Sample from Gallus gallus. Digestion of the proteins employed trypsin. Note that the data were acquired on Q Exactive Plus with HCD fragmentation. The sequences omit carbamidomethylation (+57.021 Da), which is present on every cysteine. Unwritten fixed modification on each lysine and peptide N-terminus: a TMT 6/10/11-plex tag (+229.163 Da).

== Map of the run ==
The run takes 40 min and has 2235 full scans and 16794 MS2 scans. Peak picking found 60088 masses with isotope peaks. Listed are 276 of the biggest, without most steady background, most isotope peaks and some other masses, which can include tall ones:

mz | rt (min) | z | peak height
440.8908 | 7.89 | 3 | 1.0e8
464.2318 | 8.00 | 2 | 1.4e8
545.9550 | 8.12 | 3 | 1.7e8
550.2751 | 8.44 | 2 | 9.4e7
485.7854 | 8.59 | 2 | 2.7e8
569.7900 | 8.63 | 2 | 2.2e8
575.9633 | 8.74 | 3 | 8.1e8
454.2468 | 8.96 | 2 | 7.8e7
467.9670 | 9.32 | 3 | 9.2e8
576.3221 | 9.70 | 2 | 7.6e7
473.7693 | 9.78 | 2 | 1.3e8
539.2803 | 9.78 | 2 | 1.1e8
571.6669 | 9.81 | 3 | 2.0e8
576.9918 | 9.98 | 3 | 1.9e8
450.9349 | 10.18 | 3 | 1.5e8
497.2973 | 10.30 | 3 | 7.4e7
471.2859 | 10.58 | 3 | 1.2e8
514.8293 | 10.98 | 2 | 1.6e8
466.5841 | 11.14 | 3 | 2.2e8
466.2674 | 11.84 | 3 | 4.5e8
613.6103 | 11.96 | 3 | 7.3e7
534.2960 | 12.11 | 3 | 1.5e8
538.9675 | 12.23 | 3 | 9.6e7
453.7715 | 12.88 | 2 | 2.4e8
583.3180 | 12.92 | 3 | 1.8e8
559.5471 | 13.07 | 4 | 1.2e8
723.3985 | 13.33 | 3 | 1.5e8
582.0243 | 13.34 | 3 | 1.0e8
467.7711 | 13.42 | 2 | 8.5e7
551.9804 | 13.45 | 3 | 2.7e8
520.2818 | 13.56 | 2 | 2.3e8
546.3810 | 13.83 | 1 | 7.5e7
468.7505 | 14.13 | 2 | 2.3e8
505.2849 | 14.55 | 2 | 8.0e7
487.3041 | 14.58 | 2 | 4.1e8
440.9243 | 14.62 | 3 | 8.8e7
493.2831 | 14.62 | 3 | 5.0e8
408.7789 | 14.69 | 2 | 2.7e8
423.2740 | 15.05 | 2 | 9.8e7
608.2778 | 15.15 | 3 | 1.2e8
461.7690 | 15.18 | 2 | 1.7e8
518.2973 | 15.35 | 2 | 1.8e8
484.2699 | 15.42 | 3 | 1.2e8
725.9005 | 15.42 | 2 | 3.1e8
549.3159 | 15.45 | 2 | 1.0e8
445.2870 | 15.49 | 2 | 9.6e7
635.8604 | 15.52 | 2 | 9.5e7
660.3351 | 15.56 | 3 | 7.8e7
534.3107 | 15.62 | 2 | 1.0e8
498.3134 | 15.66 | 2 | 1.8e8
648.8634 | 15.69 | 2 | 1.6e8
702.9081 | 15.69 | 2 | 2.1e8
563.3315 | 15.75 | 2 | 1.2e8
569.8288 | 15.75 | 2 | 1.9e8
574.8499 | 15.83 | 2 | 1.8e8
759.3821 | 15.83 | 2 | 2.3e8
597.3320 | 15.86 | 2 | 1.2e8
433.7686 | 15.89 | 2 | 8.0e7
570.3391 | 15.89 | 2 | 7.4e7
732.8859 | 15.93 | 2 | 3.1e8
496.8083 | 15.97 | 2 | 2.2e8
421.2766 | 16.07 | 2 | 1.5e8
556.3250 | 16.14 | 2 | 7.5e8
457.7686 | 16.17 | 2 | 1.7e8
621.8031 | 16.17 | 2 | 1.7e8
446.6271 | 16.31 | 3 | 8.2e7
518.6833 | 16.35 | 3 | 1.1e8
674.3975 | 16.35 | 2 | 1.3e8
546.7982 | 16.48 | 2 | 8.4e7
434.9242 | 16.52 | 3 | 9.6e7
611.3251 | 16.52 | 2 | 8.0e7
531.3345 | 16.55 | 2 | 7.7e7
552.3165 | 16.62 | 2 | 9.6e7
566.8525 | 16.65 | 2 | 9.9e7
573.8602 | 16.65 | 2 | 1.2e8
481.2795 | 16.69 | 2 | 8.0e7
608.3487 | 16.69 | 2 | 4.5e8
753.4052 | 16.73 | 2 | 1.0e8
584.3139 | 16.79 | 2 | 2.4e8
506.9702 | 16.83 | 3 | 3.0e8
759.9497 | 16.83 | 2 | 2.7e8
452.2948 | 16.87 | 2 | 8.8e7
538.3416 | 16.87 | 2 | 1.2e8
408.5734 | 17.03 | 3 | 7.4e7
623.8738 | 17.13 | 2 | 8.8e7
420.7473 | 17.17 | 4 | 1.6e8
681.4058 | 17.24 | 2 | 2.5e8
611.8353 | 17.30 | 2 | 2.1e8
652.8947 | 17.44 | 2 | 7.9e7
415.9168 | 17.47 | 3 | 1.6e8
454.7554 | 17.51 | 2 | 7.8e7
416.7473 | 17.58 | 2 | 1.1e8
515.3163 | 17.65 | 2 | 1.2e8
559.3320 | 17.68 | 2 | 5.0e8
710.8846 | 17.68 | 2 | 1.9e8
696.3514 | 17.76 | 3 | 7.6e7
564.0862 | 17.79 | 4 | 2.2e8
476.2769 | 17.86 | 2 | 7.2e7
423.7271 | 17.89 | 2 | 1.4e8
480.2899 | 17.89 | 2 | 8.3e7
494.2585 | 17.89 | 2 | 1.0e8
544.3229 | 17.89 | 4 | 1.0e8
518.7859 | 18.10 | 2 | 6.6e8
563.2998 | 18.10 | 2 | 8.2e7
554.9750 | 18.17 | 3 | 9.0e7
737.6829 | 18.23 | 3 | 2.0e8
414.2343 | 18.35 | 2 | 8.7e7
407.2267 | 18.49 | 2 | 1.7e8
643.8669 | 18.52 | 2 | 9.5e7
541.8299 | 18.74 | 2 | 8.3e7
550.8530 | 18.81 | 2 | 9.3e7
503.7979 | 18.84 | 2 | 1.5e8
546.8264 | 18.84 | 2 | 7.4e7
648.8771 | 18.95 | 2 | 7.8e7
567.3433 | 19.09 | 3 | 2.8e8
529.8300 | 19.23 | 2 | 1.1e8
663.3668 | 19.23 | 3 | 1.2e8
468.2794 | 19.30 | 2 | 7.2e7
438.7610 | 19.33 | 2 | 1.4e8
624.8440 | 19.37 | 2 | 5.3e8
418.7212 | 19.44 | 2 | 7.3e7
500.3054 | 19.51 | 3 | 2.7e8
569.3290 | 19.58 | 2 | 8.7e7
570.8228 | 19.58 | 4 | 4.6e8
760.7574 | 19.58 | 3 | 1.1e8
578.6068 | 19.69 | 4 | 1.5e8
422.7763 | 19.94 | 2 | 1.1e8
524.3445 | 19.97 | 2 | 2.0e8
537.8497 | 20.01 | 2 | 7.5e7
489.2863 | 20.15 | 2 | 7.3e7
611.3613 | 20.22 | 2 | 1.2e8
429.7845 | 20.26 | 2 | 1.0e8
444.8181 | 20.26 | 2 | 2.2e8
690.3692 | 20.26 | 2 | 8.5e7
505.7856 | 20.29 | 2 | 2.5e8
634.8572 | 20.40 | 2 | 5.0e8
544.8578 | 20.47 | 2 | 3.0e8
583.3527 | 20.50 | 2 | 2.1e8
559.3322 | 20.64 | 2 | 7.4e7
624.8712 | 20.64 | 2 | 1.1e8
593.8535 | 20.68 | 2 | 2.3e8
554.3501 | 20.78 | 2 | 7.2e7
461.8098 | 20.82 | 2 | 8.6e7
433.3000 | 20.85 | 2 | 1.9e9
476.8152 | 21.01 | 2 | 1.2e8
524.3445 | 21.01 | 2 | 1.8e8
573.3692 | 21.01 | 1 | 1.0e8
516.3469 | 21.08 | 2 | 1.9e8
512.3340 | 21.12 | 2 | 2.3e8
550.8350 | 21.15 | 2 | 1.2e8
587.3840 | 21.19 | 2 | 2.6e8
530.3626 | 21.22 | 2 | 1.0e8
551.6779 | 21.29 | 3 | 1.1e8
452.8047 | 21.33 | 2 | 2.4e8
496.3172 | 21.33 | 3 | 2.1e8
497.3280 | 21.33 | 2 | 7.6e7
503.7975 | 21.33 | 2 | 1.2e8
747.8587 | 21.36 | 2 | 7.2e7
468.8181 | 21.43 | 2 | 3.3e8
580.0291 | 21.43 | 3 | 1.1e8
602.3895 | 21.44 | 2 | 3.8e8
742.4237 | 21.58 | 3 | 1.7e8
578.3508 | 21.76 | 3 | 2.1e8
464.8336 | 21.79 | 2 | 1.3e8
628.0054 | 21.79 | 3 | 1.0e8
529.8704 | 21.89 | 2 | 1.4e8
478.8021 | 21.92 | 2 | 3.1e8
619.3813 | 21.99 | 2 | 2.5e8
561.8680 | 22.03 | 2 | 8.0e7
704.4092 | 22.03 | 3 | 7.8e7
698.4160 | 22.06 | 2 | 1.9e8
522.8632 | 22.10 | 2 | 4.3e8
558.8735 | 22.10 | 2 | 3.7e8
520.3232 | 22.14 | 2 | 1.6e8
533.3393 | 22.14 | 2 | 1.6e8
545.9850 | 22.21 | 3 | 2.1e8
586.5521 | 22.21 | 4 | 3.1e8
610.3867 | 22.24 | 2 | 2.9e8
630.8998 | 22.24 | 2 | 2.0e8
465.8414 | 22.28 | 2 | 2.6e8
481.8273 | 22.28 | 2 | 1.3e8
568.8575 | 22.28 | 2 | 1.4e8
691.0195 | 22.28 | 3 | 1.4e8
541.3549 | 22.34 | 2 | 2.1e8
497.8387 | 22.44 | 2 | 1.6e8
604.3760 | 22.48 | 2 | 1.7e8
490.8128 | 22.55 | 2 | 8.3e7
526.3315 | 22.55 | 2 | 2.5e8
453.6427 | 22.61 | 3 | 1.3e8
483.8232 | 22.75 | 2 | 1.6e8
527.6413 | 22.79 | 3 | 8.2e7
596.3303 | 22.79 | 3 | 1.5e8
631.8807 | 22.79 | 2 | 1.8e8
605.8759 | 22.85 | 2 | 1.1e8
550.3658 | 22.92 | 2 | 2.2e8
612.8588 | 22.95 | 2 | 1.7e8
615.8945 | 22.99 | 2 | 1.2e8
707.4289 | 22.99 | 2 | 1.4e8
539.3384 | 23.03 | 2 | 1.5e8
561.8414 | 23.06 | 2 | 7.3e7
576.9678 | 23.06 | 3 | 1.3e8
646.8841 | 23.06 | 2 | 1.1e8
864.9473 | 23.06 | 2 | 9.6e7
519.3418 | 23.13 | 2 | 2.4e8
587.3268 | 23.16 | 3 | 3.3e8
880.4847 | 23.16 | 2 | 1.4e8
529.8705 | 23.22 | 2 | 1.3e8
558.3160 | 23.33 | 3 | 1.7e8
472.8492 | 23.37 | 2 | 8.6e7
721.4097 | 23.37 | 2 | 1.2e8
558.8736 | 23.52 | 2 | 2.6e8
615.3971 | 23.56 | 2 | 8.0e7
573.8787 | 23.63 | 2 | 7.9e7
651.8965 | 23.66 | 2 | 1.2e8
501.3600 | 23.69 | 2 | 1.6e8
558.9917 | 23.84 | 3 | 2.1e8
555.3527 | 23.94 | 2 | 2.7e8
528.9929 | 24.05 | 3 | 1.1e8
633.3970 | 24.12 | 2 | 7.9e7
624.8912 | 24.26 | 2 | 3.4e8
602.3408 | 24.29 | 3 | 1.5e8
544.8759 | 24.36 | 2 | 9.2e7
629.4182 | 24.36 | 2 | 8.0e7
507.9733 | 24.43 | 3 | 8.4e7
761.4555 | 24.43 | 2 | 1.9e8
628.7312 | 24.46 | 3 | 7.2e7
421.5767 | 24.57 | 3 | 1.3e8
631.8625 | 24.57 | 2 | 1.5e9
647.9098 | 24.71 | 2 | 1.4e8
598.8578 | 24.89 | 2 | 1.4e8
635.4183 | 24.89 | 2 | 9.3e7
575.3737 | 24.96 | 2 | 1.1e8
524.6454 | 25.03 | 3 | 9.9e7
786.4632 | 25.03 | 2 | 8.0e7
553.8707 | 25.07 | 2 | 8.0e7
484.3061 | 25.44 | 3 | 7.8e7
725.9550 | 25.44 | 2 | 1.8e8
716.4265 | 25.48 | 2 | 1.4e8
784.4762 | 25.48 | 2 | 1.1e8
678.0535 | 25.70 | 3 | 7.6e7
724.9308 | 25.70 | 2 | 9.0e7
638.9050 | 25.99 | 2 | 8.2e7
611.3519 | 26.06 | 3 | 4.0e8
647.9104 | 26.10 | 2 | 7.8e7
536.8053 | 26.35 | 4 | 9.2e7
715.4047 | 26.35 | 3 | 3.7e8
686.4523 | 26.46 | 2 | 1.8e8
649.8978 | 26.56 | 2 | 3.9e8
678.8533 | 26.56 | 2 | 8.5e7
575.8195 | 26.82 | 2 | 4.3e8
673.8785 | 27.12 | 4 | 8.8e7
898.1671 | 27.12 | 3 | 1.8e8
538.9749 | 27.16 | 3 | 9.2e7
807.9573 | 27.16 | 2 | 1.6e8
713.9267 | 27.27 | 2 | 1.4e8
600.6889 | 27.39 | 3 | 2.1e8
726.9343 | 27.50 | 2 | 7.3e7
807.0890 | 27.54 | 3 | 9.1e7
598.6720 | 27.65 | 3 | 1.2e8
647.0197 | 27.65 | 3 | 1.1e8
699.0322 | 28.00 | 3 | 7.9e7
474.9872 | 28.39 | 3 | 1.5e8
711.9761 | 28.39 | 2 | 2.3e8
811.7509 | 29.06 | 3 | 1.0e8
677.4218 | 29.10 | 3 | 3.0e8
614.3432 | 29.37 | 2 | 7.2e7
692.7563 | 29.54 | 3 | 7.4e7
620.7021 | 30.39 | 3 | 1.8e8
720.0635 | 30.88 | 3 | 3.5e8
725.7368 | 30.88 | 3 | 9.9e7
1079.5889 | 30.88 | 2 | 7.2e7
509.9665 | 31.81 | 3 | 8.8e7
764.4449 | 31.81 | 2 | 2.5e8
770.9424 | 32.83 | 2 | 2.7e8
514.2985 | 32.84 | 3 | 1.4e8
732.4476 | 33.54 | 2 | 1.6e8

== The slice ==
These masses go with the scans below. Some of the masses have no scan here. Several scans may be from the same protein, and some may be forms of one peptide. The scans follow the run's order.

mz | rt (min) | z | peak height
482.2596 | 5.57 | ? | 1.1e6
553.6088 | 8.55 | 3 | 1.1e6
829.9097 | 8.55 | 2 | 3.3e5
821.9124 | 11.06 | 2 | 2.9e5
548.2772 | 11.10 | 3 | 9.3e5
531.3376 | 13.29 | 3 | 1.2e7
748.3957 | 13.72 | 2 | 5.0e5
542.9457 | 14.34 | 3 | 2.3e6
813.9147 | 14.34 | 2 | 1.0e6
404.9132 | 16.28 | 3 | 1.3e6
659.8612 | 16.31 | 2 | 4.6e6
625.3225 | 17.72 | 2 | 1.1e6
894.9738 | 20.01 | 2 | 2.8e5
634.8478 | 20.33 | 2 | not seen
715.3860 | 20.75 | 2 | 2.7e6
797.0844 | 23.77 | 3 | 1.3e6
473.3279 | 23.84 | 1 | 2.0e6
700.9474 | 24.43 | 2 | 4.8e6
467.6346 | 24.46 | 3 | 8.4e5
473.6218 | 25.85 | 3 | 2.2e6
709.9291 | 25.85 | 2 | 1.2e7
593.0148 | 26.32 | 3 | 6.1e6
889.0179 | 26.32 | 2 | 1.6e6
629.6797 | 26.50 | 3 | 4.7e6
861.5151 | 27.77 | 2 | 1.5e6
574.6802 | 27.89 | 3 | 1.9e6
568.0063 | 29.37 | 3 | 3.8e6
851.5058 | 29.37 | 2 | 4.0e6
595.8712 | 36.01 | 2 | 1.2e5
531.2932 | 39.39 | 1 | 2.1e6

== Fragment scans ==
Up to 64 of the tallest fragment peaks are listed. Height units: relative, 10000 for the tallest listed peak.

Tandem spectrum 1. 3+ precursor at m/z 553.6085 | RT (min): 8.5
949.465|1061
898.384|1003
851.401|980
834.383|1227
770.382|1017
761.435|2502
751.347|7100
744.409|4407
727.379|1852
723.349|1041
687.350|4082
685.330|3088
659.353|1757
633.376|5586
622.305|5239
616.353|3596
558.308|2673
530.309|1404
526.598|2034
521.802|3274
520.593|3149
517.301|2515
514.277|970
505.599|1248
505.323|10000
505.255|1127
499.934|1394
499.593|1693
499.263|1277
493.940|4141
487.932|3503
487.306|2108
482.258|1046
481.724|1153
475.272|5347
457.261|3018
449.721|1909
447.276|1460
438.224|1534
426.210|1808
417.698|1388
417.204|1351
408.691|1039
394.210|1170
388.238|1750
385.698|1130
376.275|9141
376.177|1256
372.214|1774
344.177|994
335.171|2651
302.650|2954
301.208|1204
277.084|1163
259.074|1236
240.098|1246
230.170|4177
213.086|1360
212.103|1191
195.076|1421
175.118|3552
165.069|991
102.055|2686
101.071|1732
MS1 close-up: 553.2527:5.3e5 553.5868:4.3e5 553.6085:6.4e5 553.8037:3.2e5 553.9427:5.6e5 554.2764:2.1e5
Assigned peaks: y1 +K (376.275), y2 +E (505.323), y3 +Q (633.376), y4 +Q (761.435), b1 +A (301.208), b2 +S (388.238), b3 +S (475.272), b4 +M[+15.9949] (622.305), b5 +E (751.347), b6 +M[+15.9949] (898.384), y2-H2O (487.306), y3-NH3 (616.353), y4-NH3 (744.409), y4-H2O²⁺ (372.214), b3-H2O (457.261), b4-CH4SO (558.308), b5-CH4SO (687.350), b6-CH4SO (834.383), a3 (447.276), a5 (723.349), int M[+15.9949]E-H2O (259.074), int M[+15.9949]E (277.084), Imm-Q (101.071), Imm-E (102.055), cleaved tag (230.170)
Likeliest peptide: ASSM[+15.9949]EM[+15.9949]QQEK
P(correct): 99%
Source protein: Nuclear mitotic apparatus protein (NUMA, D8MIU8)

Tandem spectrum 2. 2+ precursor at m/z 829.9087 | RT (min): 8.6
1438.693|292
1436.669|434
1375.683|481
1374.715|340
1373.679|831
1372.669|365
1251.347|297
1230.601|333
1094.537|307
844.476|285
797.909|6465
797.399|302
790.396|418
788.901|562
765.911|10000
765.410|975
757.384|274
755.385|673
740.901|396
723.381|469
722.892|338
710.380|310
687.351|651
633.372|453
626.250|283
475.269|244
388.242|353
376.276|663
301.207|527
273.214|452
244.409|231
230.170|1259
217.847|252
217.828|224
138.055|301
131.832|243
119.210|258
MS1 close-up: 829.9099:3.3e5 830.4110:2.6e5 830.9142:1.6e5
The same neutral mass as scan 1, at another charge and at about the same time. The peaks in common include scan 1's b1, b2, b3, y1 and y3.
Assigned peaks: y1 +K (376.276), y3 +QE (633.372), b1 +A (301.207), b2 +S (388.242), b3 +S (475.269), y5-CH4SO (844.476), b5-CH4SO (687.351), a1 (273.214), parent-CH4SO²⁺ (797.909), cleaved tag (230.170)
Likeliest peptide: ASSM[+15.9949]EM[+15.9949]QQEK
P(correct): 90%
Source protein: Nuclear mitotic apparatus protein (NUMA, D8MIU8)

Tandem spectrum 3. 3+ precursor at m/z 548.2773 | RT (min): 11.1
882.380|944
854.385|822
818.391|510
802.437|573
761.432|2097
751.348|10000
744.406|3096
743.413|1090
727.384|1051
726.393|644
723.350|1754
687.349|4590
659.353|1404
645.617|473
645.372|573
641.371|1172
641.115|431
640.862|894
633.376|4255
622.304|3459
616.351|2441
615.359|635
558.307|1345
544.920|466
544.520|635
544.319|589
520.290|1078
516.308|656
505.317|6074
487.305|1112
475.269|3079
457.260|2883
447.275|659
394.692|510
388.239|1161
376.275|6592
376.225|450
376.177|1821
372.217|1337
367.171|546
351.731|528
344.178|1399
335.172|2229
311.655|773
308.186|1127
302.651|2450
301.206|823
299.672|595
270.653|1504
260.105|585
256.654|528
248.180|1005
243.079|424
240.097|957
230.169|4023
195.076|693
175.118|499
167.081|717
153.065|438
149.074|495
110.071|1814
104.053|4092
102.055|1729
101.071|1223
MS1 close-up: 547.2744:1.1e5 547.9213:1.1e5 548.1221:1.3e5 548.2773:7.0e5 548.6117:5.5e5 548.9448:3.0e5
Relative to scan 2, the neutral mass is about 15.99 Da lighter. Recurring here: scan 2's b1, b2, b3, y1 and y3.
Assigned peaks: y1 +K (376.275), y2 +E (505.317), y3 +Q (633.376), y4 +Q (761.432), b1 +A (301.206), b2 +S (388.239), b3 +S (475.269), b4 +M[+15.9949] (622.304), b5 +E (751.348), b6 +M (882.380), y2-H2O (487.305), y3-H2O (615.359), y3-NH3 (616.351), y3-H2O²⁺ (308.186), y4-NH3 (744.406), y4-H2O²⁺ (372.217), b3-H2O (457.260), b4-CH4SO (558.307), b5-CH4SO (687.349), b6-CH4SO (818.391), a3 (447.275), a5 (723.350), int MQ (260.105), Imm-Q (101.071), Imm-E (102.055), Imm-M (104.053), cleaved tag (230.169)
Likeliest peptide: ASSM[+15.9949]EMQQEK
P(correct): 99%
Source protein: Nuclear mitotic apparatus protein (NUMA, D8MIU8)

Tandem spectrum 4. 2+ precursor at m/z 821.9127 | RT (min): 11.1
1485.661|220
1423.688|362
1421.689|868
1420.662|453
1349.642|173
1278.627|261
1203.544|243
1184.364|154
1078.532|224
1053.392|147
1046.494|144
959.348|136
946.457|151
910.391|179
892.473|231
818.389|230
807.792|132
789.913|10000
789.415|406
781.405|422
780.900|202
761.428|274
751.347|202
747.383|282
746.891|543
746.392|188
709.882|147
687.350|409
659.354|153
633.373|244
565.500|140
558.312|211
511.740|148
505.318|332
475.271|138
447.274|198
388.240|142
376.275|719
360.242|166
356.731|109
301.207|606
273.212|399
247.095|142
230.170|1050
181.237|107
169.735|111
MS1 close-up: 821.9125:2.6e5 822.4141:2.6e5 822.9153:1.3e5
The same neutral mass as scan 3, at another charge and at about the same time. Shared peaks include scan 3's b1, b2, b3, b5, y1, y2, y3 and y4.
Assigned peaks: y1 +K (376.275), y2 +E (505.318), y3 +Q (633.373), y4 +Q (761.428), y5 +M (892.473), b1 +A (301.207), b2 +S (388.240), b3 +S (475.271), b5 +M[+15.9949]E (751.347), b5-CH4SO (687.350), b6-CH4SO (818.389), b9-CH4SO (1203.544), a1 (273.212), a2 (360.242), a3 (447.274), parent-CH4SO²⁺ (789.913), cleaved tag (230.170)
Likeliest peptide: ASSM[+15.9949]EMQQEK
P(correct): 99%
Source protein: Nuclear mitotic apparatus protein (NUMA, D8MIU8)

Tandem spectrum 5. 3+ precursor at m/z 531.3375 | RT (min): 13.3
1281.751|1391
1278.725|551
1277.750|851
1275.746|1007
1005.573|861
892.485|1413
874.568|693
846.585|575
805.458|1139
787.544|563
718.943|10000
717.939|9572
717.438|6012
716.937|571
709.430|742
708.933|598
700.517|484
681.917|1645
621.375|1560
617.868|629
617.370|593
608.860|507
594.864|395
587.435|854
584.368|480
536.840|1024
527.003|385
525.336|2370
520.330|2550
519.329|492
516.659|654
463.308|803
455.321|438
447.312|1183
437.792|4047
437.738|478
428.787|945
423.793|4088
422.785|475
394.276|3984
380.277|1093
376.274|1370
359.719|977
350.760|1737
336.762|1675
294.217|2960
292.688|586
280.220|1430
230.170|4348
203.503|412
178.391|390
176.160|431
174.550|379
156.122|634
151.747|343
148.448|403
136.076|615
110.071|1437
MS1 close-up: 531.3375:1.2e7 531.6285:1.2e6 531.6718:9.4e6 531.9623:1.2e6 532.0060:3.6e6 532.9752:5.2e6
Assigned peaks: y1 +K (376.274), y2 +S (463.308), y3 +G (520.330), y4 +T (621.375), y5²⁺ +P (359.719), y6 +S (805.458), y7 +S (892.485), y8 +I (1005.573), b1 +K (587.435), b1²⁺ (294.217), b2 +I (700.517), b2²⁺ (350.760), b3 +S (787.544), b3²⁺ (394.276), b4 +S (874.568), b4²⁺ (437.792), b6²⁺ +PT (536.840), b8²⁺ +GS (608.860), y7-H2O²⁺ (437.738), b4-H2O²⁺ (428.787), a4 (846.585), parent-H2O³⁺ (525.336), cleaved tag (230.170)
Likeliest peptide: KISSPTGSK
P(correct): 99%
Source protein: Prohibitin-2 (PHB2, Q5ZMN3)

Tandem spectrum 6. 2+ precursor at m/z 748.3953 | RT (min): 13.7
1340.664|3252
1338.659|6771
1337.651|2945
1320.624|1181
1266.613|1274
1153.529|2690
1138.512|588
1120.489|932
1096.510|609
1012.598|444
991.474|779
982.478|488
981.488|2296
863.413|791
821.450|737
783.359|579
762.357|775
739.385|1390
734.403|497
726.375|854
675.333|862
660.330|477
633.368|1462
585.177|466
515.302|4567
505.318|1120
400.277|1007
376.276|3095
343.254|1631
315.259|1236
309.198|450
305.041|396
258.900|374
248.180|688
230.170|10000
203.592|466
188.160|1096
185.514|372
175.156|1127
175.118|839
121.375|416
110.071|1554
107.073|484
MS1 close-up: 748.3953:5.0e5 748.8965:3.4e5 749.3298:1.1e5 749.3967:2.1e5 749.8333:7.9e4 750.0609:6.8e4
Assigned peaks: y1 +K (376.276), y2 +E (505.318), y3 +Q (633.368), y5 +ST (821.450), y6 +C (981.488), y7 +D (1096.510), y8 +G (1153.529), b1 +L (343.254), b2 +G (400.277), b3 +D (515.302), b4 +C (675.333), b5 +S (762.357), b6 +T (863.413), b7 +Q (991.474), a1 (315.259), parent-H2O²⁺ (739.385), cleaved tag (230.170)
Likeliest peptide: LGDCSTQEK
P(correct): 99%
Source protein: Nuclear mitotic apparatus protein (NUMA, D8MIU8)

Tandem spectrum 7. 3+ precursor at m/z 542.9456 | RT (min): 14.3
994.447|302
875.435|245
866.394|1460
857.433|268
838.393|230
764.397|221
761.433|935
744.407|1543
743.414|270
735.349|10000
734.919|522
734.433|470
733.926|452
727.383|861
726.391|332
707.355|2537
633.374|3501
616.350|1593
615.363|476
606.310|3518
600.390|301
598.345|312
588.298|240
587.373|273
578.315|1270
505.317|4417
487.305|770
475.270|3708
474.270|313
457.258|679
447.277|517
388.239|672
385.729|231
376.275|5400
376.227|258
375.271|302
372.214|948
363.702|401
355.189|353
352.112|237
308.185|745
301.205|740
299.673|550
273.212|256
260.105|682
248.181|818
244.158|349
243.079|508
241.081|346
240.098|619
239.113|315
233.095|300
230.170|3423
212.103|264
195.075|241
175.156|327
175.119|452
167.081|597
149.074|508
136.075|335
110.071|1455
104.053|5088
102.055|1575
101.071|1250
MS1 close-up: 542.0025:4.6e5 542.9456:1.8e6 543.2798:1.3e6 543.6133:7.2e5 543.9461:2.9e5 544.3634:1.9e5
Compared with scan 3, this peptide measures about 16.00 Da lighter. Shared peaks include scan 3's b1, b2, b3, y1, y2, y3 and y4. Moved by the same mass: that scan's b4 to 606.310, b5 to 735.349, b6 to 866.394.
Assigned peaks: y1 +K (376.275), y2 +E (505.317), y3 +Q (633.374), y4 +Q (761.433), b1 +A (301.205), b2 +S (388.239), b3 +S (475.270), b4 +M (606.310), b5 +E (735.349), b6 +M (866.394), b7 +Q (994.447), y2-H2O (487.305), y2-H2O²⁺ (244.158), y3-H2O (615.363), y3-NH3 (616.350), y3-H2O²⁺ (308.185), y4-H2O (743.414), y4-NH3 (744.407), y4-H2O²⁺ (372.214), b3-H2O (457.258), b4-H2O (588.298), a1 (273.212), a3 (447.277), a4 (578.315), a5 (707.355), a6 (838.393), int MQ (260.105), Imm-Q (101.071), Imm-E (102.055), Imm-M (104.053), cleaved tag (230.170)
Likeliest peptide: ASSMEMQQEK
P(correct): 99%
Source protein: Nuclear mitotic apparatus protein (NUMA, D8MIU8)

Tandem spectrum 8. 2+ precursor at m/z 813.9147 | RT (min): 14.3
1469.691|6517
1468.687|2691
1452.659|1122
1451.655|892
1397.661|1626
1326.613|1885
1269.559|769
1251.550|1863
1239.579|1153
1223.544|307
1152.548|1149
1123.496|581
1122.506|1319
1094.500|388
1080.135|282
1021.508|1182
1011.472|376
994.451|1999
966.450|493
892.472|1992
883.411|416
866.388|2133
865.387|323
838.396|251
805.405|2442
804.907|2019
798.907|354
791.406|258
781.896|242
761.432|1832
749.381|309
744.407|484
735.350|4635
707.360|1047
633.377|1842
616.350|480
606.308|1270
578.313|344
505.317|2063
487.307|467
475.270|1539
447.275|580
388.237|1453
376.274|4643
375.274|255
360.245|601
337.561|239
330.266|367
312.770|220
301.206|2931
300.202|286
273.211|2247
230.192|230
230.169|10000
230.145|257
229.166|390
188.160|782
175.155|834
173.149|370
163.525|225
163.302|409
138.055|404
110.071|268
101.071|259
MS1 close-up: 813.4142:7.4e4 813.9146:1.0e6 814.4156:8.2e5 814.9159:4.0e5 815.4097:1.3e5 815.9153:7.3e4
Same neutral mass as scan 7, at another charge and at about the same time. The peaks in common include scan 7's b4, b5, b6, b7, y1, y2, y3 and y4.
Assigned peaks: y1 +K (376.274), y2 +E (505.317), y3 +Q (633.377), y4 +Q (761.432), y5 +M (892.472), y6 +E (1021.508), y7 +M (1152.548), y8 +S (1239.579), y9 +S (1326.613), b1 +A (301.206), b2 +S (388.237), b3 +S (475.270), b4 +M (606.308), b5 +E (735.350), b6 +M (866.388), b7 +Q (994.451), b8 +Q (1122.506), b9 +E (1251.550), y2-H2O (487.307), y3-NH3 (616.350), y4-NH3 (744.407), a1 (273.211), a2 (360.245), a3 (447.275), a4 (578.313), a5 (707.360), a6 (838.396), a7 (966.450), parent-H2O²⁺ (804.907), parent-NH3²⁺ (805.405), Imm-Q (101.071), cleaved tag (230.169)
Likeliest peptide: ASSMEMQQEK
P(correct): 99%
Source protein: Nuclear mitotic apparatus protein (NUMA, D8MIU8)

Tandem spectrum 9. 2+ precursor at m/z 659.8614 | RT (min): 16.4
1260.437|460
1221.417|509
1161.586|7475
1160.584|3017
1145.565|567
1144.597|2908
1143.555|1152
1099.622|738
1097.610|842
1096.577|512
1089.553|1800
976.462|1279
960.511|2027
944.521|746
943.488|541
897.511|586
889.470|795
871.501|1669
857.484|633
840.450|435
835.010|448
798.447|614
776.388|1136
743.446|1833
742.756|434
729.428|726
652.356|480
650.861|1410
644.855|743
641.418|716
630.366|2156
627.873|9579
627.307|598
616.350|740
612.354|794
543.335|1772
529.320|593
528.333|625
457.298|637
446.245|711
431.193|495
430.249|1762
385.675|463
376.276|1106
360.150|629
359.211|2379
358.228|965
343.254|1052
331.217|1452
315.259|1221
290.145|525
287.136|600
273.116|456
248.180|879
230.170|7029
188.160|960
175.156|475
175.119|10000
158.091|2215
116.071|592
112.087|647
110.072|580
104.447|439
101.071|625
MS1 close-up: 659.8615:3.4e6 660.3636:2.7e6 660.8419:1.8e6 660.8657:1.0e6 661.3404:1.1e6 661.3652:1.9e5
Assigned peaks: y1 +R (175.119), y2 +D (290.145), y7 (776.388), y8 +L (889.470), y9 +A (960.511), b1 +E (359.211), b2 +A (430.249), b3 +L (543.335), b4 +S (630.366), b5 +L (743.446), b6 +Q (871.501), b9 +ASD (1144.597), y1-NH3 (158.091), y2-NH3 (273.116), y3-NH3 (360.150), y9-NH3 (943.488), b4-H2O (612.354), a1 (331.217), parent-H2O²⁺ (650.861), int QAS (287.136), Imm-Q (101.071), Imm-R-NH3 (112.087), cleaved tag (230.170)
Likeliest peptide: EALSLQASDR
P(correct): 98%
Source protein: Laminin subunit gamma 2 (LAMC2, A0A8V0Y9M6)

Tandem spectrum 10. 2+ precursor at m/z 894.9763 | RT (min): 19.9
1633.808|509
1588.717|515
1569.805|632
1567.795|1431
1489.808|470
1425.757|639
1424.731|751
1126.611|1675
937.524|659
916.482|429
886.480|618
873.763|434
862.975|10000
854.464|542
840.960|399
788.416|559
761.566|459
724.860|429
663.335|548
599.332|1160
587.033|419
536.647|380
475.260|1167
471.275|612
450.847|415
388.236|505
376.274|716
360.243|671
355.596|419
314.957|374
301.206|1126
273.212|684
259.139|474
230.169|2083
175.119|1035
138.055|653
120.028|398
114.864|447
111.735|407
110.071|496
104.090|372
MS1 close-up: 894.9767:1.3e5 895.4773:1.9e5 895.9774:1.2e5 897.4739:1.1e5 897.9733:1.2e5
Assigned peaks: y1 +R (175.119), y5 (475.260), y8 +IAE (788.416), y9 +Q (916.482), y11 +PL (1126.611), b1 +A (301.206), b2 +S (388.236), b4 +M[+15.9949]Q (663.335), y2-NH3 (259.139), b3-CH4SO (471.275), b4-CH4SO (599.332), b7-CH4SO (937.524), b12-H2O (1424.731), a1 (273.212), a2 (360.243), parent-CH4SO²⁺ (862.975), parent-NH3²⁺ (886.480), cleaved tag (230.169)
Likeliest peptide: ASM[+15.9949]QPLQIAEGAATR
P(correct): 90%
Source protein: Nuclear mitotic apparatus protein (NUMA, D8MIU8)

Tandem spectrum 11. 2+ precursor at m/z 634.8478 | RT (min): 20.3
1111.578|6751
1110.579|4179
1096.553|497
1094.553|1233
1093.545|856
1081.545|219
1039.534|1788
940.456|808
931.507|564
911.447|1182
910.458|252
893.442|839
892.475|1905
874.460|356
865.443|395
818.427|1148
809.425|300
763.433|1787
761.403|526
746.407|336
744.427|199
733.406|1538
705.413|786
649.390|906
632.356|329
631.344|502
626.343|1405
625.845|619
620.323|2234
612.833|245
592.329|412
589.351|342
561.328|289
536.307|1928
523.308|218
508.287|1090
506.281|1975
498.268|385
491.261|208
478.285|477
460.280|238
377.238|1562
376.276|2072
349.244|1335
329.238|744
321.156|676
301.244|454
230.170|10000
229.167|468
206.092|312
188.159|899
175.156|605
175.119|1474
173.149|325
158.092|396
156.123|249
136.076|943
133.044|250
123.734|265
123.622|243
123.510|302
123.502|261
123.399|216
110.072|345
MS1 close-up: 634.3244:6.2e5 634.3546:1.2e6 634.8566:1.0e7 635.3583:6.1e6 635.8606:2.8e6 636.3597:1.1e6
Assigned peaks: y1 +R (175.119), y4 +GLY (508.287), y7 +TAE (809.425), y8 +M (940.456), b1 +V (329.238), b2 +M (460.280), b3 +T (561.328), b4 +A (632.356), b5 +E (761.403), b6 +G (818.427), b7 +L (931.507), y1-NH3 (158.092), y2-NH3 (321.156), y4-NH3 (491.261), a1 (301.244), a5 (733.406), parent-H2O²⁺ (625.845), Imm-Y (136.076), cleaved tag (230.170)
Likeliest peptide: VMTAEGLYR
P(correct): 99%
Source protein: Vav guanine nucleotide exchange factor 1 (LOC107050724, A0A8V0XJF3)

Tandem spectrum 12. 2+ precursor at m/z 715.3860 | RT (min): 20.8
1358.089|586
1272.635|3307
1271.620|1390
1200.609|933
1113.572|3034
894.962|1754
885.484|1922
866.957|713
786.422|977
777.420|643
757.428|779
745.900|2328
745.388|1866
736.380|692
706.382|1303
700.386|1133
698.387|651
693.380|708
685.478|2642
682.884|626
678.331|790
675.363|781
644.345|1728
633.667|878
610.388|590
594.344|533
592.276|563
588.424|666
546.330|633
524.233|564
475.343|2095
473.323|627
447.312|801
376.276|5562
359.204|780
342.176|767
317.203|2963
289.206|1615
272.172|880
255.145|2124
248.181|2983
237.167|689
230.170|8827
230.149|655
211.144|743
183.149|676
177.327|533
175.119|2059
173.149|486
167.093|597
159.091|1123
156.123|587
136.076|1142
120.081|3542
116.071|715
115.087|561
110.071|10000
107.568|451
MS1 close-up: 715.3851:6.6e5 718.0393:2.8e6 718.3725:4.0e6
Assigned peaks: y1 +R (175.119), y2 +P (272.172), y3 +S (359.204), y6 +LQW (786.422), y9 +PTE (1113.572), b1 +S (317.203), b4 +PTE (644.345), b5 +L (757.428), b6 +Q (885.484), y2-NH3 (255.145), y3-NH3 (342.176), a1 (289.206), parent-H2O²⁺ (706.382), Imm-W (159.091), cleaved tag (230.170)
Likeliest peptide: SPTELQWSPR
P(correct): 95%
Source protein: Laminin subunit gamma 2 (LAMC2, A0A8V0Y9M6)

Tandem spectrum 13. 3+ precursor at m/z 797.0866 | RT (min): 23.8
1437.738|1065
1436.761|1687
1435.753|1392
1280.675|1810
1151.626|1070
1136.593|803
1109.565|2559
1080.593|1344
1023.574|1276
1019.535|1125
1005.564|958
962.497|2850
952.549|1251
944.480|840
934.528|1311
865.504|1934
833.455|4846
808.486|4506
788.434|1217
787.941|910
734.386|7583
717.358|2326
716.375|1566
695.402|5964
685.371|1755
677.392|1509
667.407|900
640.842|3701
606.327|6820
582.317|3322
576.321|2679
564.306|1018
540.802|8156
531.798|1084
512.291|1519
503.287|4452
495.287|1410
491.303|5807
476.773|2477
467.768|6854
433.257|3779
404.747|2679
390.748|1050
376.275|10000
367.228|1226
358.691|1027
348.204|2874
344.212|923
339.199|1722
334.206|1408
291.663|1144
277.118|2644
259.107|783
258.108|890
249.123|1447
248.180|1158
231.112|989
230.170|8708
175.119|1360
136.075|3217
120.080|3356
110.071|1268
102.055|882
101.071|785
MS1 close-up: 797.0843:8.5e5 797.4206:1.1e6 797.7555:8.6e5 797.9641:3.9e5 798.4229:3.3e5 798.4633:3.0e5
Assigned peaks: y1 +K (376.275), y2 +D (491.303), y3 +D (606.327), y4 +Q (734.386), y5 +V (833.455), y6 +E (962.497), y7 +F (1109.565), b1 +H (367.228), b3 +GA (495.287), b4 +S (582.317), b4²⁺ (291.663), b5 +L (695.402), b5²⁺ (348.204), b6 +L (808.486), b6²⁺ (404.747), b7 +G (865.504), b7²⁺ (433.257), b8²⁺ +S (476.773), b9 +A (1023.574), b9²⁺ (512.291), b10 +G (1080.593), b10²⁺ (540.802), b11 +A (1151.626), b11²⁺ (576.321), b12 +E (1280.675), b12²⁺ (640.842), y4-H2O (716.375), y4-NH3 (717.358), y4-H2O²⁺ (358.691), y6-H2O (944.480), b4-H2O (564.306), b5-H2O (677.392), b5-H2O²⁺ (339.199), b8-H2O (934.528), b8-H2O²⁺ (467.768), b9-H2O (1005.564), b9-H2O²⁺ (503.287), b10-H2O²⁺ (531.798), a5 (667.407), int EF-CO (249.123), int GAE (258.108), int EF-H2O (259.107), int EF (277.118), Imm-Q (101.071), Imm-E (102.055), Imm-H (110.071), Imm-F (120.080), cleaved tag (230.170)
Likeliest peptide: HGASLLGSAGAEFEVQDDK
P(correct): 99%
Source protein: B-TFIID TATA-box binding protein associated factor 1 (BTAF1, A0A1D5P1T4)

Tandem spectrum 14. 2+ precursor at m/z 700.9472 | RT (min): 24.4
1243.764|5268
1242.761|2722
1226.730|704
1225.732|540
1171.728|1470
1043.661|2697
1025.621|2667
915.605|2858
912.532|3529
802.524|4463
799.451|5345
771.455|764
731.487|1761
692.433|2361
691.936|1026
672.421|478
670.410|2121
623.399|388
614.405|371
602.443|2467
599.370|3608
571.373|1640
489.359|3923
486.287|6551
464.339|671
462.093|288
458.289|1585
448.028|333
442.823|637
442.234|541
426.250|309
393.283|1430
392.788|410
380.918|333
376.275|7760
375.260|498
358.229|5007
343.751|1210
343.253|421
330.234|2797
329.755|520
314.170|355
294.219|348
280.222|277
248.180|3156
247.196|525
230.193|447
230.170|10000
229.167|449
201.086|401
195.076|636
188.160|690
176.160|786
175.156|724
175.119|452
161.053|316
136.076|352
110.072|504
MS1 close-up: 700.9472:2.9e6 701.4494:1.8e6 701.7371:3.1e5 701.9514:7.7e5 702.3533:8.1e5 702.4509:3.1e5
Assigned peaks: y1 +K (376.275), y2 +I (489.359), y3 +I (602.443), y4 +E (731.487), y5 +A (802.524), y6 +I (915.605), y7 +Q (1043.661), b1 +Q (358.229), b2 +Q (486.287), b3 +I (599.370), b4 +A (670.410), b5 +E (799.451), b6 +I (912.532), b7 +I (1025.621), a1 (330.234), a2 (458.289), a3 (571.373), a5 (771.455), parent-H2O²⁺ (691.936), parent-NH3²⁺ (692.433), int AE (201.086), int IAE (314.170), cleaved tag (230.170)
Likeliest peptide: QQIAEIIK
P(correct): 99%
Source protein: Pumilio homolog 3 (PUM3, A0A8V0YCX6)

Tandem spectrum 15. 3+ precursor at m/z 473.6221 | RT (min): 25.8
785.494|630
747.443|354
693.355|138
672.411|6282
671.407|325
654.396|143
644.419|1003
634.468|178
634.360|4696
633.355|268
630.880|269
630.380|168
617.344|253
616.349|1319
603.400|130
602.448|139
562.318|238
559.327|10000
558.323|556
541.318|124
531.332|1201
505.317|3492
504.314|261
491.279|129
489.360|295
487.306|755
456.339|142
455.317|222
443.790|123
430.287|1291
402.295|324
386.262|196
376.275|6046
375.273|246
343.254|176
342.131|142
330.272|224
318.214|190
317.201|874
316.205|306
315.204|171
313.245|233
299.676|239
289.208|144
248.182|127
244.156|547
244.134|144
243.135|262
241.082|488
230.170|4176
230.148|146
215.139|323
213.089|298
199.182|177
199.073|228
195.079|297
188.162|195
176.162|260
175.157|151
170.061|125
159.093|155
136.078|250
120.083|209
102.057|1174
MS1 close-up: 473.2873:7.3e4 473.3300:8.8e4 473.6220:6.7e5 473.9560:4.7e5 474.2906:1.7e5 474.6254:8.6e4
Assigned peaks: y1 +K (376.275), y2 +E (505.317), y3 +E (634.360), y4 +I (747.443), b1 +S (317.201), b2 +L (430.287), b3 +E (559.327), b4 +L (672.411), b5 +I (785.494), y2-H2O (487.306), y2-H2O²⁺ (244.156), y3-H2O (616.349), b3-H2O (541.318), b4-H2O (654.396), a1 (289.208), a2 (402.295), a3 (531.332), a4 (644.419), int LE-CO (215.139), int LE (243.135), cleaved tag (230.170)
Likeliest peptide: SLELIEEK
P(correct): 99%
Source protein: Nuclear mitotic apparatus protein (NUMA, D8MIU8)

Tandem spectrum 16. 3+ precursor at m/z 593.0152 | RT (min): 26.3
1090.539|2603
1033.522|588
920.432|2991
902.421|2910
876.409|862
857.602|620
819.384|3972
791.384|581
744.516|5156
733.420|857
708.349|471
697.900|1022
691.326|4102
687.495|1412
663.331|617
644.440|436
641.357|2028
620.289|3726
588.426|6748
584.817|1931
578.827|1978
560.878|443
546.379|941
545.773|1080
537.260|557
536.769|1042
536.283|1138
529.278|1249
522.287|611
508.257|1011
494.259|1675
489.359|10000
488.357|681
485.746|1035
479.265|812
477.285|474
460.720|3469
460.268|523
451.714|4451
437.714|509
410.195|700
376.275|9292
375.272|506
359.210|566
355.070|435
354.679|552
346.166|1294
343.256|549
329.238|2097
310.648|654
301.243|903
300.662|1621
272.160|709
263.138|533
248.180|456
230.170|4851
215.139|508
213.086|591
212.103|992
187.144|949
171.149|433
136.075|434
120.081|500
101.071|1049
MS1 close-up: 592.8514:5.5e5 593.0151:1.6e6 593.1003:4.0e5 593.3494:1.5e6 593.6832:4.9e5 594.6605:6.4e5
Assigned peaks: y1 +K (376.275), y2 +L (489.359), y3 +V (588.426), y4 +V (687.495), y5 +G (744.516), y6 +L (857.602), b1 +E (359.210), b3 +TC (620.289), b4 +A (691.326), b5 +Q (819.384), b6 +T (920.432), b7 +L (1033.522), b8 +G (1090.539), b6-H2O (902.421), a4 (663.331), int TL-CO (187.144), int TL (215.139), int TLG (272.160), Imm-Q (101.071), cleaved tag (230.170)
Likeliest peptide: ETCAQTLGVVLK
P(correct): 99%
Source protein: B-TFIID TATA-box binding protein associated factor 1 (BTAF1, A0A1D5P1T4)

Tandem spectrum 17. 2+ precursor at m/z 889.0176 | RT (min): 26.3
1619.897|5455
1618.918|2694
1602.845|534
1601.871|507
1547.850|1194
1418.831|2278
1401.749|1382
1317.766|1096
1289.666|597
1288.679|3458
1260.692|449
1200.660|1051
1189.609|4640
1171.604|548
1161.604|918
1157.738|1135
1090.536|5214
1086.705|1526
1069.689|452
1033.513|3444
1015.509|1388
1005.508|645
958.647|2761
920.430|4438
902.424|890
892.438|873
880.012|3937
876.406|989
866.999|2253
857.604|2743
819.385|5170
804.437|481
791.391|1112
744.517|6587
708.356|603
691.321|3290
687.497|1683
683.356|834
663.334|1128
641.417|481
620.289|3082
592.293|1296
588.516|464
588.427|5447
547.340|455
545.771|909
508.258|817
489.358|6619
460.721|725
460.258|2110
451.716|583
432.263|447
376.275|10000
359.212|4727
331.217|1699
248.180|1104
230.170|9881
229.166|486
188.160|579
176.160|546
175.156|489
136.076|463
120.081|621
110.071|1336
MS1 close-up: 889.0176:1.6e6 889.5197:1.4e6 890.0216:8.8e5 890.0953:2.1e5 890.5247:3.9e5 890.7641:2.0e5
Same neutral mass as scan 16, at another charge and at about the same time. Recurring here: that scan's b7, b8, y1, y2, y3, y4, y5 and y6.
Assigned peaks: y1 +K (376.275), y2 +L (489.358), y3 +V (588.427), y4 +V (687.497), y5 +G (744.517), y6 +L (857.604), y7 +T (958.647), y8 +Q (1086.705), y9 +A (1157.738), y10 +C (1317.766), y11 +T (1418.831), b1 +E (359.212), b2 +T (460.258), b3 +C (620.289), b4 +A (691.321), b5 +Q (819.385), b6 +T (920.430), b7 +L (1033.513), b8 +G (1090.536), b9 +V (1189.609), b10 +V (1288.679), b11 +L (1401.749), y8-NH3 (1069.689), b6-H2O (902.424), b7-H2O (1015.509), b9-H2O (1171.604), a1 (331.217), a2 (432.263), a3 (592.293), a4 (663.334), a5 (791.391), a6 (892.438), a9 (1161.604), parent-H2O²⁺ (880.012), cleaved tag (230.170)
Likeliest peptide: ETCAQTLGVVLK
P(correct): 99%
Source protein: B-TFIID TATA-box binding protein associated factor 1 (BTAF1, A0A1D5P1T4)

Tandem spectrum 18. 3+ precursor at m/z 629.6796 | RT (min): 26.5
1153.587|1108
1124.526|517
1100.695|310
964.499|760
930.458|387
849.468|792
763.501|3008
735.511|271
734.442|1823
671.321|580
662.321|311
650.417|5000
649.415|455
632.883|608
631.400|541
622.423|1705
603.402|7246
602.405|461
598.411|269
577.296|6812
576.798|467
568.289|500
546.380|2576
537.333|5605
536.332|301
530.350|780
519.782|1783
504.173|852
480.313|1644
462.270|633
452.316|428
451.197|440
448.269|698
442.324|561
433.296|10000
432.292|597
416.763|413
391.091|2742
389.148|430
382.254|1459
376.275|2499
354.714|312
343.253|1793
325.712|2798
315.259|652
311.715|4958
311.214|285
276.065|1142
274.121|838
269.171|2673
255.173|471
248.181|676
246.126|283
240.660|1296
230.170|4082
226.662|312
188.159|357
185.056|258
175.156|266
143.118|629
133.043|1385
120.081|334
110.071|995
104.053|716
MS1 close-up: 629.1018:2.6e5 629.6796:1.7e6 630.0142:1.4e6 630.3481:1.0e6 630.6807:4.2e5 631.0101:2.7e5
Assigned peaks: y1 +K (376.275), y2 +G (433.296), y3 +L (546.380), y4 +G (603.402), y5 +M (734.442), y6 +D (849.468), y7 +D (964.499), y8 +C (1124.526), b1 +L (343.253), b2 +H (480.313), b2²⁺ (240.660), b3 +G (537.333), b3²⁺ (269.171), b4 +I (650.417), b4²⁺ (325.712), b5 +L (763.501), b5²⁺ (382.254), b6²⁺ +C (462.270), b7²⁺ +D (519.782), b8 +D (1153.587), b8²⁺ (577.296), b10²⁺ +MG (671.321), b8-H2O²⁺ (568.289), b10-H2O²⁺ (662.321), a1 (315.259), a2 (452.316), a4 (622.423), a5 (735.511), int LC-CO (246.126), int LC (274.121), int CD (276.065), int LCD (389.148), int CDD (391.091), int LCDD (504.173), Imm-M (104.053), Imm-H (110.071), Imm-C(cam) (133.043), cleaved tag (230.170)
Likeliest peptide: LHGILCDDMGLGK
P(correct): 99%
Source protein: B-TFIID TATA-box binding protein associated factor 1 (BTAF1, A0A1D5P1T4)

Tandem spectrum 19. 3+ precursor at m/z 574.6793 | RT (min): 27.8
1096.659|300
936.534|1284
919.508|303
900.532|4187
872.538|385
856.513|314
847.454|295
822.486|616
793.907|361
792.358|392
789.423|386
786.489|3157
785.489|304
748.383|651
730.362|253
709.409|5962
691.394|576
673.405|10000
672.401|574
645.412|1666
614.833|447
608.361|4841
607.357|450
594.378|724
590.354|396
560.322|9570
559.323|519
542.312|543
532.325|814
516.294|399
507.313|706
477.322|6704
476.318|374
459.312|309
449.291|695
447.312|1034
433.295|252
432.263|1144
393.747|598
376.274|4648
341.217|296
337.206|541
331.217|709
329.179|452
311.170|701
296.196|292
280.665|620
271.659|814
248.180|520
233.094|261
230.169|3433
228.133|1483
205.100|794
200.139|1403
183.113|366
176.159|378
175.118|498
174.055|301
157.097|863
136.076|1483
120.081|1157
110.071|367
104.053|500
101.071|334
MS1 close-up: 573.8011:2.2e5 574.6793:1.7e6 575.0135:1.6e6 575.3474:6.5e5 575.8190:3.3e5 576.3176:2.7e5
Assigned peaks: y1 +K (376.274), y2 +T (477.322), y3 +M (608.361), y4 +T (709.409), y5 +I (822.486), y6 +N (936.534), b1 +T (331.217), b2 +T (432.263), b3 +Q (560.322), b4 +I (673.405), b5 +I (786.489), b6 +N (900.532), y2-H2O (459.312), y3-H2O (590.354), y4-H2O (691.394), y6-NH3 (919.508), b3-H2O (542.312), b8-H2O (1096.659), a3 (532.325), a4 (645.412), a6 (872.538), int IN-CO (200.139), int TM-CO (205.100), int IN (228.133), int TM (233.094), int NIT-H2O (311.170), int NIT (329.179), int IIN (341.217), Imm-Q (101.071), Imm-M (104.053), cleaved tag (230.169)
Likeliest peptide: TTQIINITMTK
P(correct): 99%
Source protein: Nuclear mitotic apparatus protein (NUMA, D8MIU8)

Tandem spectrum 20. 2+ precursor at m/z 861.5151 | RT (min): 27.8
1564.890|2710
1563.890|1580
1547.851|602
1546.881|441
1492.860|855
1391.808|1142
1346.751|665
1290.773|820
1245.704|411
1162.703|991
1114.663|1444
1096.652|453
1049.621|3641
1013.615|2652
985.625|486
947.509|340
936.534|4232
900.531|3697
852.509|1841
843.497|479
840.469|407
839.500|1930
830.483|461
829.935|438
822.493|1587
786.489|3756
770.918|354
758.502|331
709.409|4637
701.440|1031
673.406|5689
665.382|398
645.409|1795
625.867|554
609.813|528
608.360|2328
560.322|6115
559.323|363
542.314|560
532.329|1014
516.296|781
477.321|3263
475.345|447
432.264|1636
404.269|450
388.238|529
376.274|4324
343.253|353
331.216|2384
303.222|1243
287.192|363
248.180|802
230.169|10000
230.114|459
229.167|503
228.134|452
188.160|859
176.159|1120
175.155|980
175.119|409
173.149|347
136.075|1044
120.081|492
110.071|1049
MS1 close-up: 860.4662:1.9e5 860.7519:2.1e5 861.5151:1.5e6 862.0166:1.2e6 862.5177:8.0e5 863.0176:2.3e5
Same neutral mass as scan 19, in a different charge state and at about the same time. Shared peaks include scan 19's b5, b6, y1, y2, y3, y4, y5 and y6.
Assigned peaks: y1 +K (376.274), y2 +T (477.321), y3 +M (608.360), y4 +T (709.409), y5 +I (822.493), y6 +N (936.534), y7 +I (1049.621), y8 +I (1162.703), y10 +TQ (1391.808), b1 +T (331.216), b2 +T (432.264), b3 +Q (560.322), b4 +I (673.406), b5 +I (786.489), b6 +N (900.531), b7 +I (1013.615), b8 +T (1114.663), b9 +M (1245.704), b10 +T (1346.751), b3-H2O (542.314), b8-H2O (1096.652), a1 (303.222), a2 (404.269), a3 (532.329), a4 (645.409), a7 (985.625), parent-H2O²⁺ (852.509), int IN (228.134), int TQ (230.114), cleaved tag (230.169)
Likeliest peptide: TTQIINITMTK
P(correct): 99%
Source protein: Nuclear mitotic apparatus protein (NUMA, D8MIU8)

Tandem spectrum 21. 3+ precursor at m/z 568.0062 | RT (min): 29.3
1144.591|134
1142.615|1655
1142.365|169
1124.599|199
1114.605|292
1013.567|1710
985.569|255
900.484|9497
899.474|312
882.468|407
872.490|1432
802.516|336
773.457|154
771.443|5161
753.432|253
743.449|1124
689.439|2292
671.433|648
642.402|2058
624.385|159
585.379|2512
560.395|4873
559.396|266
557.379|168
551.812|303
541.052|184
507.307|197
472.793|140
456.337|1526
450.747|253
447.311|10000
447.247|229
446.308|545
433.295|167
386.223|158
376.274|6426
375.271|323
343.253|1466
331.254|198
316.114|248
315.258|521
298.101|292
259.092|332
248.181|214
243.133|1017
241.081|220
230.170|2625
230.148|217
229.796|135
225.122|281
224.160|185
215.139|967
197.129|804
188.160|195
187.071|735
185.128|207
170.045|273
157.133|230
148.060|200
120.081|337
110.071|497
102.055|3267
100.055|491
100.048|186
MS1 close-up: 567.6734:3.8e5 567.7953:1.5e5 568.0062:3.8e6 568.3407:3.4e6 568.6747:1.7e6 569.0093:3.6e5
Assigned peaks: y1 +K (376.274), y2 +A (447.311), y2²⁺ (224.160), y3 +L (560.395), y4 +E (689.439), y5 +L (802.516), b1 +L (343.253), b2 +L (456.337), b3 +E (585.379), b4 +G (642.402), b5 +E (771.443), b6 +E (900.484), b7 +L (1013.567), b8 +E (1142.615), y4-H2O (671.433), b4-H2O (624.385), b5-H2O (753.432), b6-H2O (882.468), b8-H2O (1124.599), a1 (315.258), a3 (557.379), a5 (743.449), a6 (872.490), a7 (985.569), int LA-CO (157.133), int LA (185.128), int EG (187.071), int LE-CO (215.139), int LE-H2O (225.122), int EE-H2O (241.081), int LE (243.133), int EE (259.092), int EGE-H2O (298.101), int EGE (316.114), Imm-E (102.055), cleaved tag (230.170)
Likeliest peptide: LLEGEELELAK
P(correct): 99%
Source protein: Nuclear mitotic apparatus protein (NUMA, D8MIU8)

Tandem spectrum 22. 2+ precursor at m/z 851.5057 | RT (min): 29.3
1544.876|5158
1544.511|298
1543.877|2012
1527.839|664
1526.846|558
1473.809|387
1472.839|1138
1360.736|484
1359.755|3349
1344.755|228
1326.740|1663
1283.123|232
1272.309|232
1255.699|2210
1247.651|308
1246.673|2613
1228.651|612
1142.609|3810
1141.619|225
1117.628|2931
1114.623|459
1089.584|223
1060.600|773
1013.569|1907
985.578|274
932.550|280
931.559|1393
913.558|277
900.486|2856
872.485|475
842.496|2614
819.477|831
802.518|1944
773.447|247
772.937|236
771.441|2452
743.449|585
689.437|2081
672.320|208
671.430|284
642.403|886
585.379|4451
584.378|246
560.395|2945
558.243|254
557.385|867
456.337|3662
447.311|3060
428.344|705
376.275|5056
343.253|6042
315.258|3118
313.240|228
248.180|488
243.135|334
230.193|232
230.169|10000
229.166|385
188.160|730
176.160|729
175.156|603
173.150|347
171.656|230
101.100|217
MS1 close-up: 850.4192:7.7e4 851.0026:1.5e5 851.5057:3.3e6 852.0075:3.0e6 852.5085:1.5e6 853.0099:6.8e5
The same neutral mass as scan 21, at another charge and at about the same time. Recurring here: scan 21's b6, b7, b8, y1, y2, y3, y4 and y5.
Assigned peaks: y1 +K (376.275), y2 +A (447.311), y3 +L (560.395), y4 +E (689.437), y5 +L (802.518), y6 +E (931.559), y7 +E (1060.600), y8 +G (1117.628), y9 +E (1246.673), y10 +L (1359.755), b1 +L (343.253), b2 +L (456.337), b3 +E (585.379), b4 +G (642.403), b5 +E (771.441), b6 +E (900.486), b7 +L (1013.569), b8 +E (1142.609), b9 +L (1255.699), b10 +A (1326.740), y4-H2O (671.430), y6-H2O (913.558), y9-H2O (1228.651), a1 (315.258), a2 (428.344), a3 (557.385), a5 (743.449), a6 (872.485), a7 (985.578), a8 (1114.623), parent-H2O²⁺ (842.496), int LE (243.135), cleaved tag (230.169)
Likeliest peptide: LLEGEELELAK
P(correct): 99%
Source protein: Nuclear mitotic apparatus protein (NUMA, D8MIU8)

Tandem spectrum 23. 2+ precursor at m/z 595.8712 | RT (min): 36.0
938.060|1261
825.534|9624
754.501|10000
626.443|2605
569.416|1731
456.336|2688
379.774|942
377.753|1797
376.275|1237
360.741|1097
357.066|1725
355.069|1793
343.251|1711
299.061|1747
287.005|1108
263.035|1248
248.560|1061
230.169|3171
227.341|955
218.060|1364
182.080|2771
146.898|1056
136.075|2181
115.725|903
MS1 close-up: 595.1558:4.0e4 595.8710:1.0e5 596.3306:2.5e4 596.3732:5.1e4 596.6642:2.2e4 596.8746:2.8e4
Assigned peaks: y1 +Y (182.080), b1 +L (343.251), b2 +L (456.336), b3 +L (569.416), b4 +G (626.443), b6 +AG (754.501), b7 +A (825.534), Imm-Y (136.075), cleaved tag (230.169)
Likeliest peptide: LLLGAGALAY
P(correct): 99%
Source protein: Prohibitin-2 (PHB2, Q5ZMN3)

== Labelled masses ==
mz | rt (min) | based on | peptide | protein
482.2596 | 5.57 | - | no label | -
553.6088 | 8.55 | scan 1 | ASSM[+15.9949]EM[+15.9949]QQEK | NUMA
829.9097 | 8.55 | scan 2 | ASSM[+15.9949]EM[+15.9949]QQEK | NUMA
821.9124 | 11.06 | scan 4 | ASSM[+15.9949]EMQQEK | NUMA
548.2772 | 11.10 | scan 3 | ASSM[+15.9949]EMQQEK | NUMA
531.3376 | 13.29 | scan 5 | KISSPTGSK | PHB2
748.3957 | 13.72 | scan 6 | LGDCSTQEK | NUMA
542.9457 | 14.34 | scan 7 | ASSMEMQQEK | NUMA
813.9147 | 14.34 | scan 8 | ASSMEMQQEK | NUMA
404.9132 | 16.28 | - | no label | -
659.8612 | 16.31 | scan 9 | EALSLQASDR | LAMC2
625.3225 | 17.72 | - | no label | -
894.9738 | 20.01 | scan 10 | ASM[+15.9949]QPLQIAEGAATR | NUMA
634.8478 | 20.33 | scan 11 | VMTAEGLYR | Vav guanine nucleotide exchange factor 1 (A0A8V0XJF3)
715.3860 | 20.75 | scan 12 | SPTELQWSPR | LAMC2
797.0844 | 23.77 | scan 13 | HGASLLGSAGAEFEVQDDK | BTAF1
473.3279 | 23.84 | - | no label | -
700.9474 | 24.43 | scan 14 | QQIAEIIK | PUM3
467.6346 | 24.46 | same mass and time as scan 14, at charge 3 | QQIAEIIK | PUM3
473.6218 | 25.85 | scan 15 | SLELIEEK | NUMA
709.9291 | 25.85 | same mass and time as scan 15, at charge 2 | SLELIEEK | NUMA
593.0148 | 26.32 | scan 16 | ETCAQTLGVVLK | BTAF1
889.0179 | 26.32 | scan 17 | ETCAQTLGVVLK | BTAF1
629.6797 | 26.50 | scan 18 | LHGILCDDMGLGK | BTAF1
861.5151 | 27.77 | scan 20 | TTQIINITMTK | NUMA
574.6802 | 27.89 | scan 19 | TTQIINITMTK | NUMA
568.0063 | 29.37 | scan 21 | LLEGEELELAK | NUMA
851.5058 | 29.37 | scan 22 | LLEGEELELAK | NUMA
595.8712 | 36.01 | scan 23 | LLLGAGALAY | PHB2
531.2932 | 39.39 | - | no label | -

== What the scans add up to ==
- Scans 1, 2, 3, 4, 6, 7, 8, 10, 15, 19, 20, 21 and 22: 6 peptides of Nuclear mitotic apparatus protein (NUMA, D8MIU8). These scans cover residues 88-98, 397-405, 629-638, 992-999, 1821-1831 and 1992-2006 of its 2141 residues.
- Scans 5 and 23: 2 peptides of Prohibitin-2 (PHB2, Q5ZMN3). These scans cover residues 25-34 and 89-97 of its 301 residues.
- Scans 9 and 12: 2 peptides of Laminin subunit gamma 2 (LAMC2, A0A8V0Y9M6). These scans cover residues 221-230 and 653-662 of its 1172 residues.
- Scans 13, 16, 17 and 18: 3 peptides of B-TFIID TATA-box binding protein associated factor 1 (BTAF1, A0A1D5P1T4). These scans cover residues 114-132, 362-373 and 1278-1290 of its 1843 residues.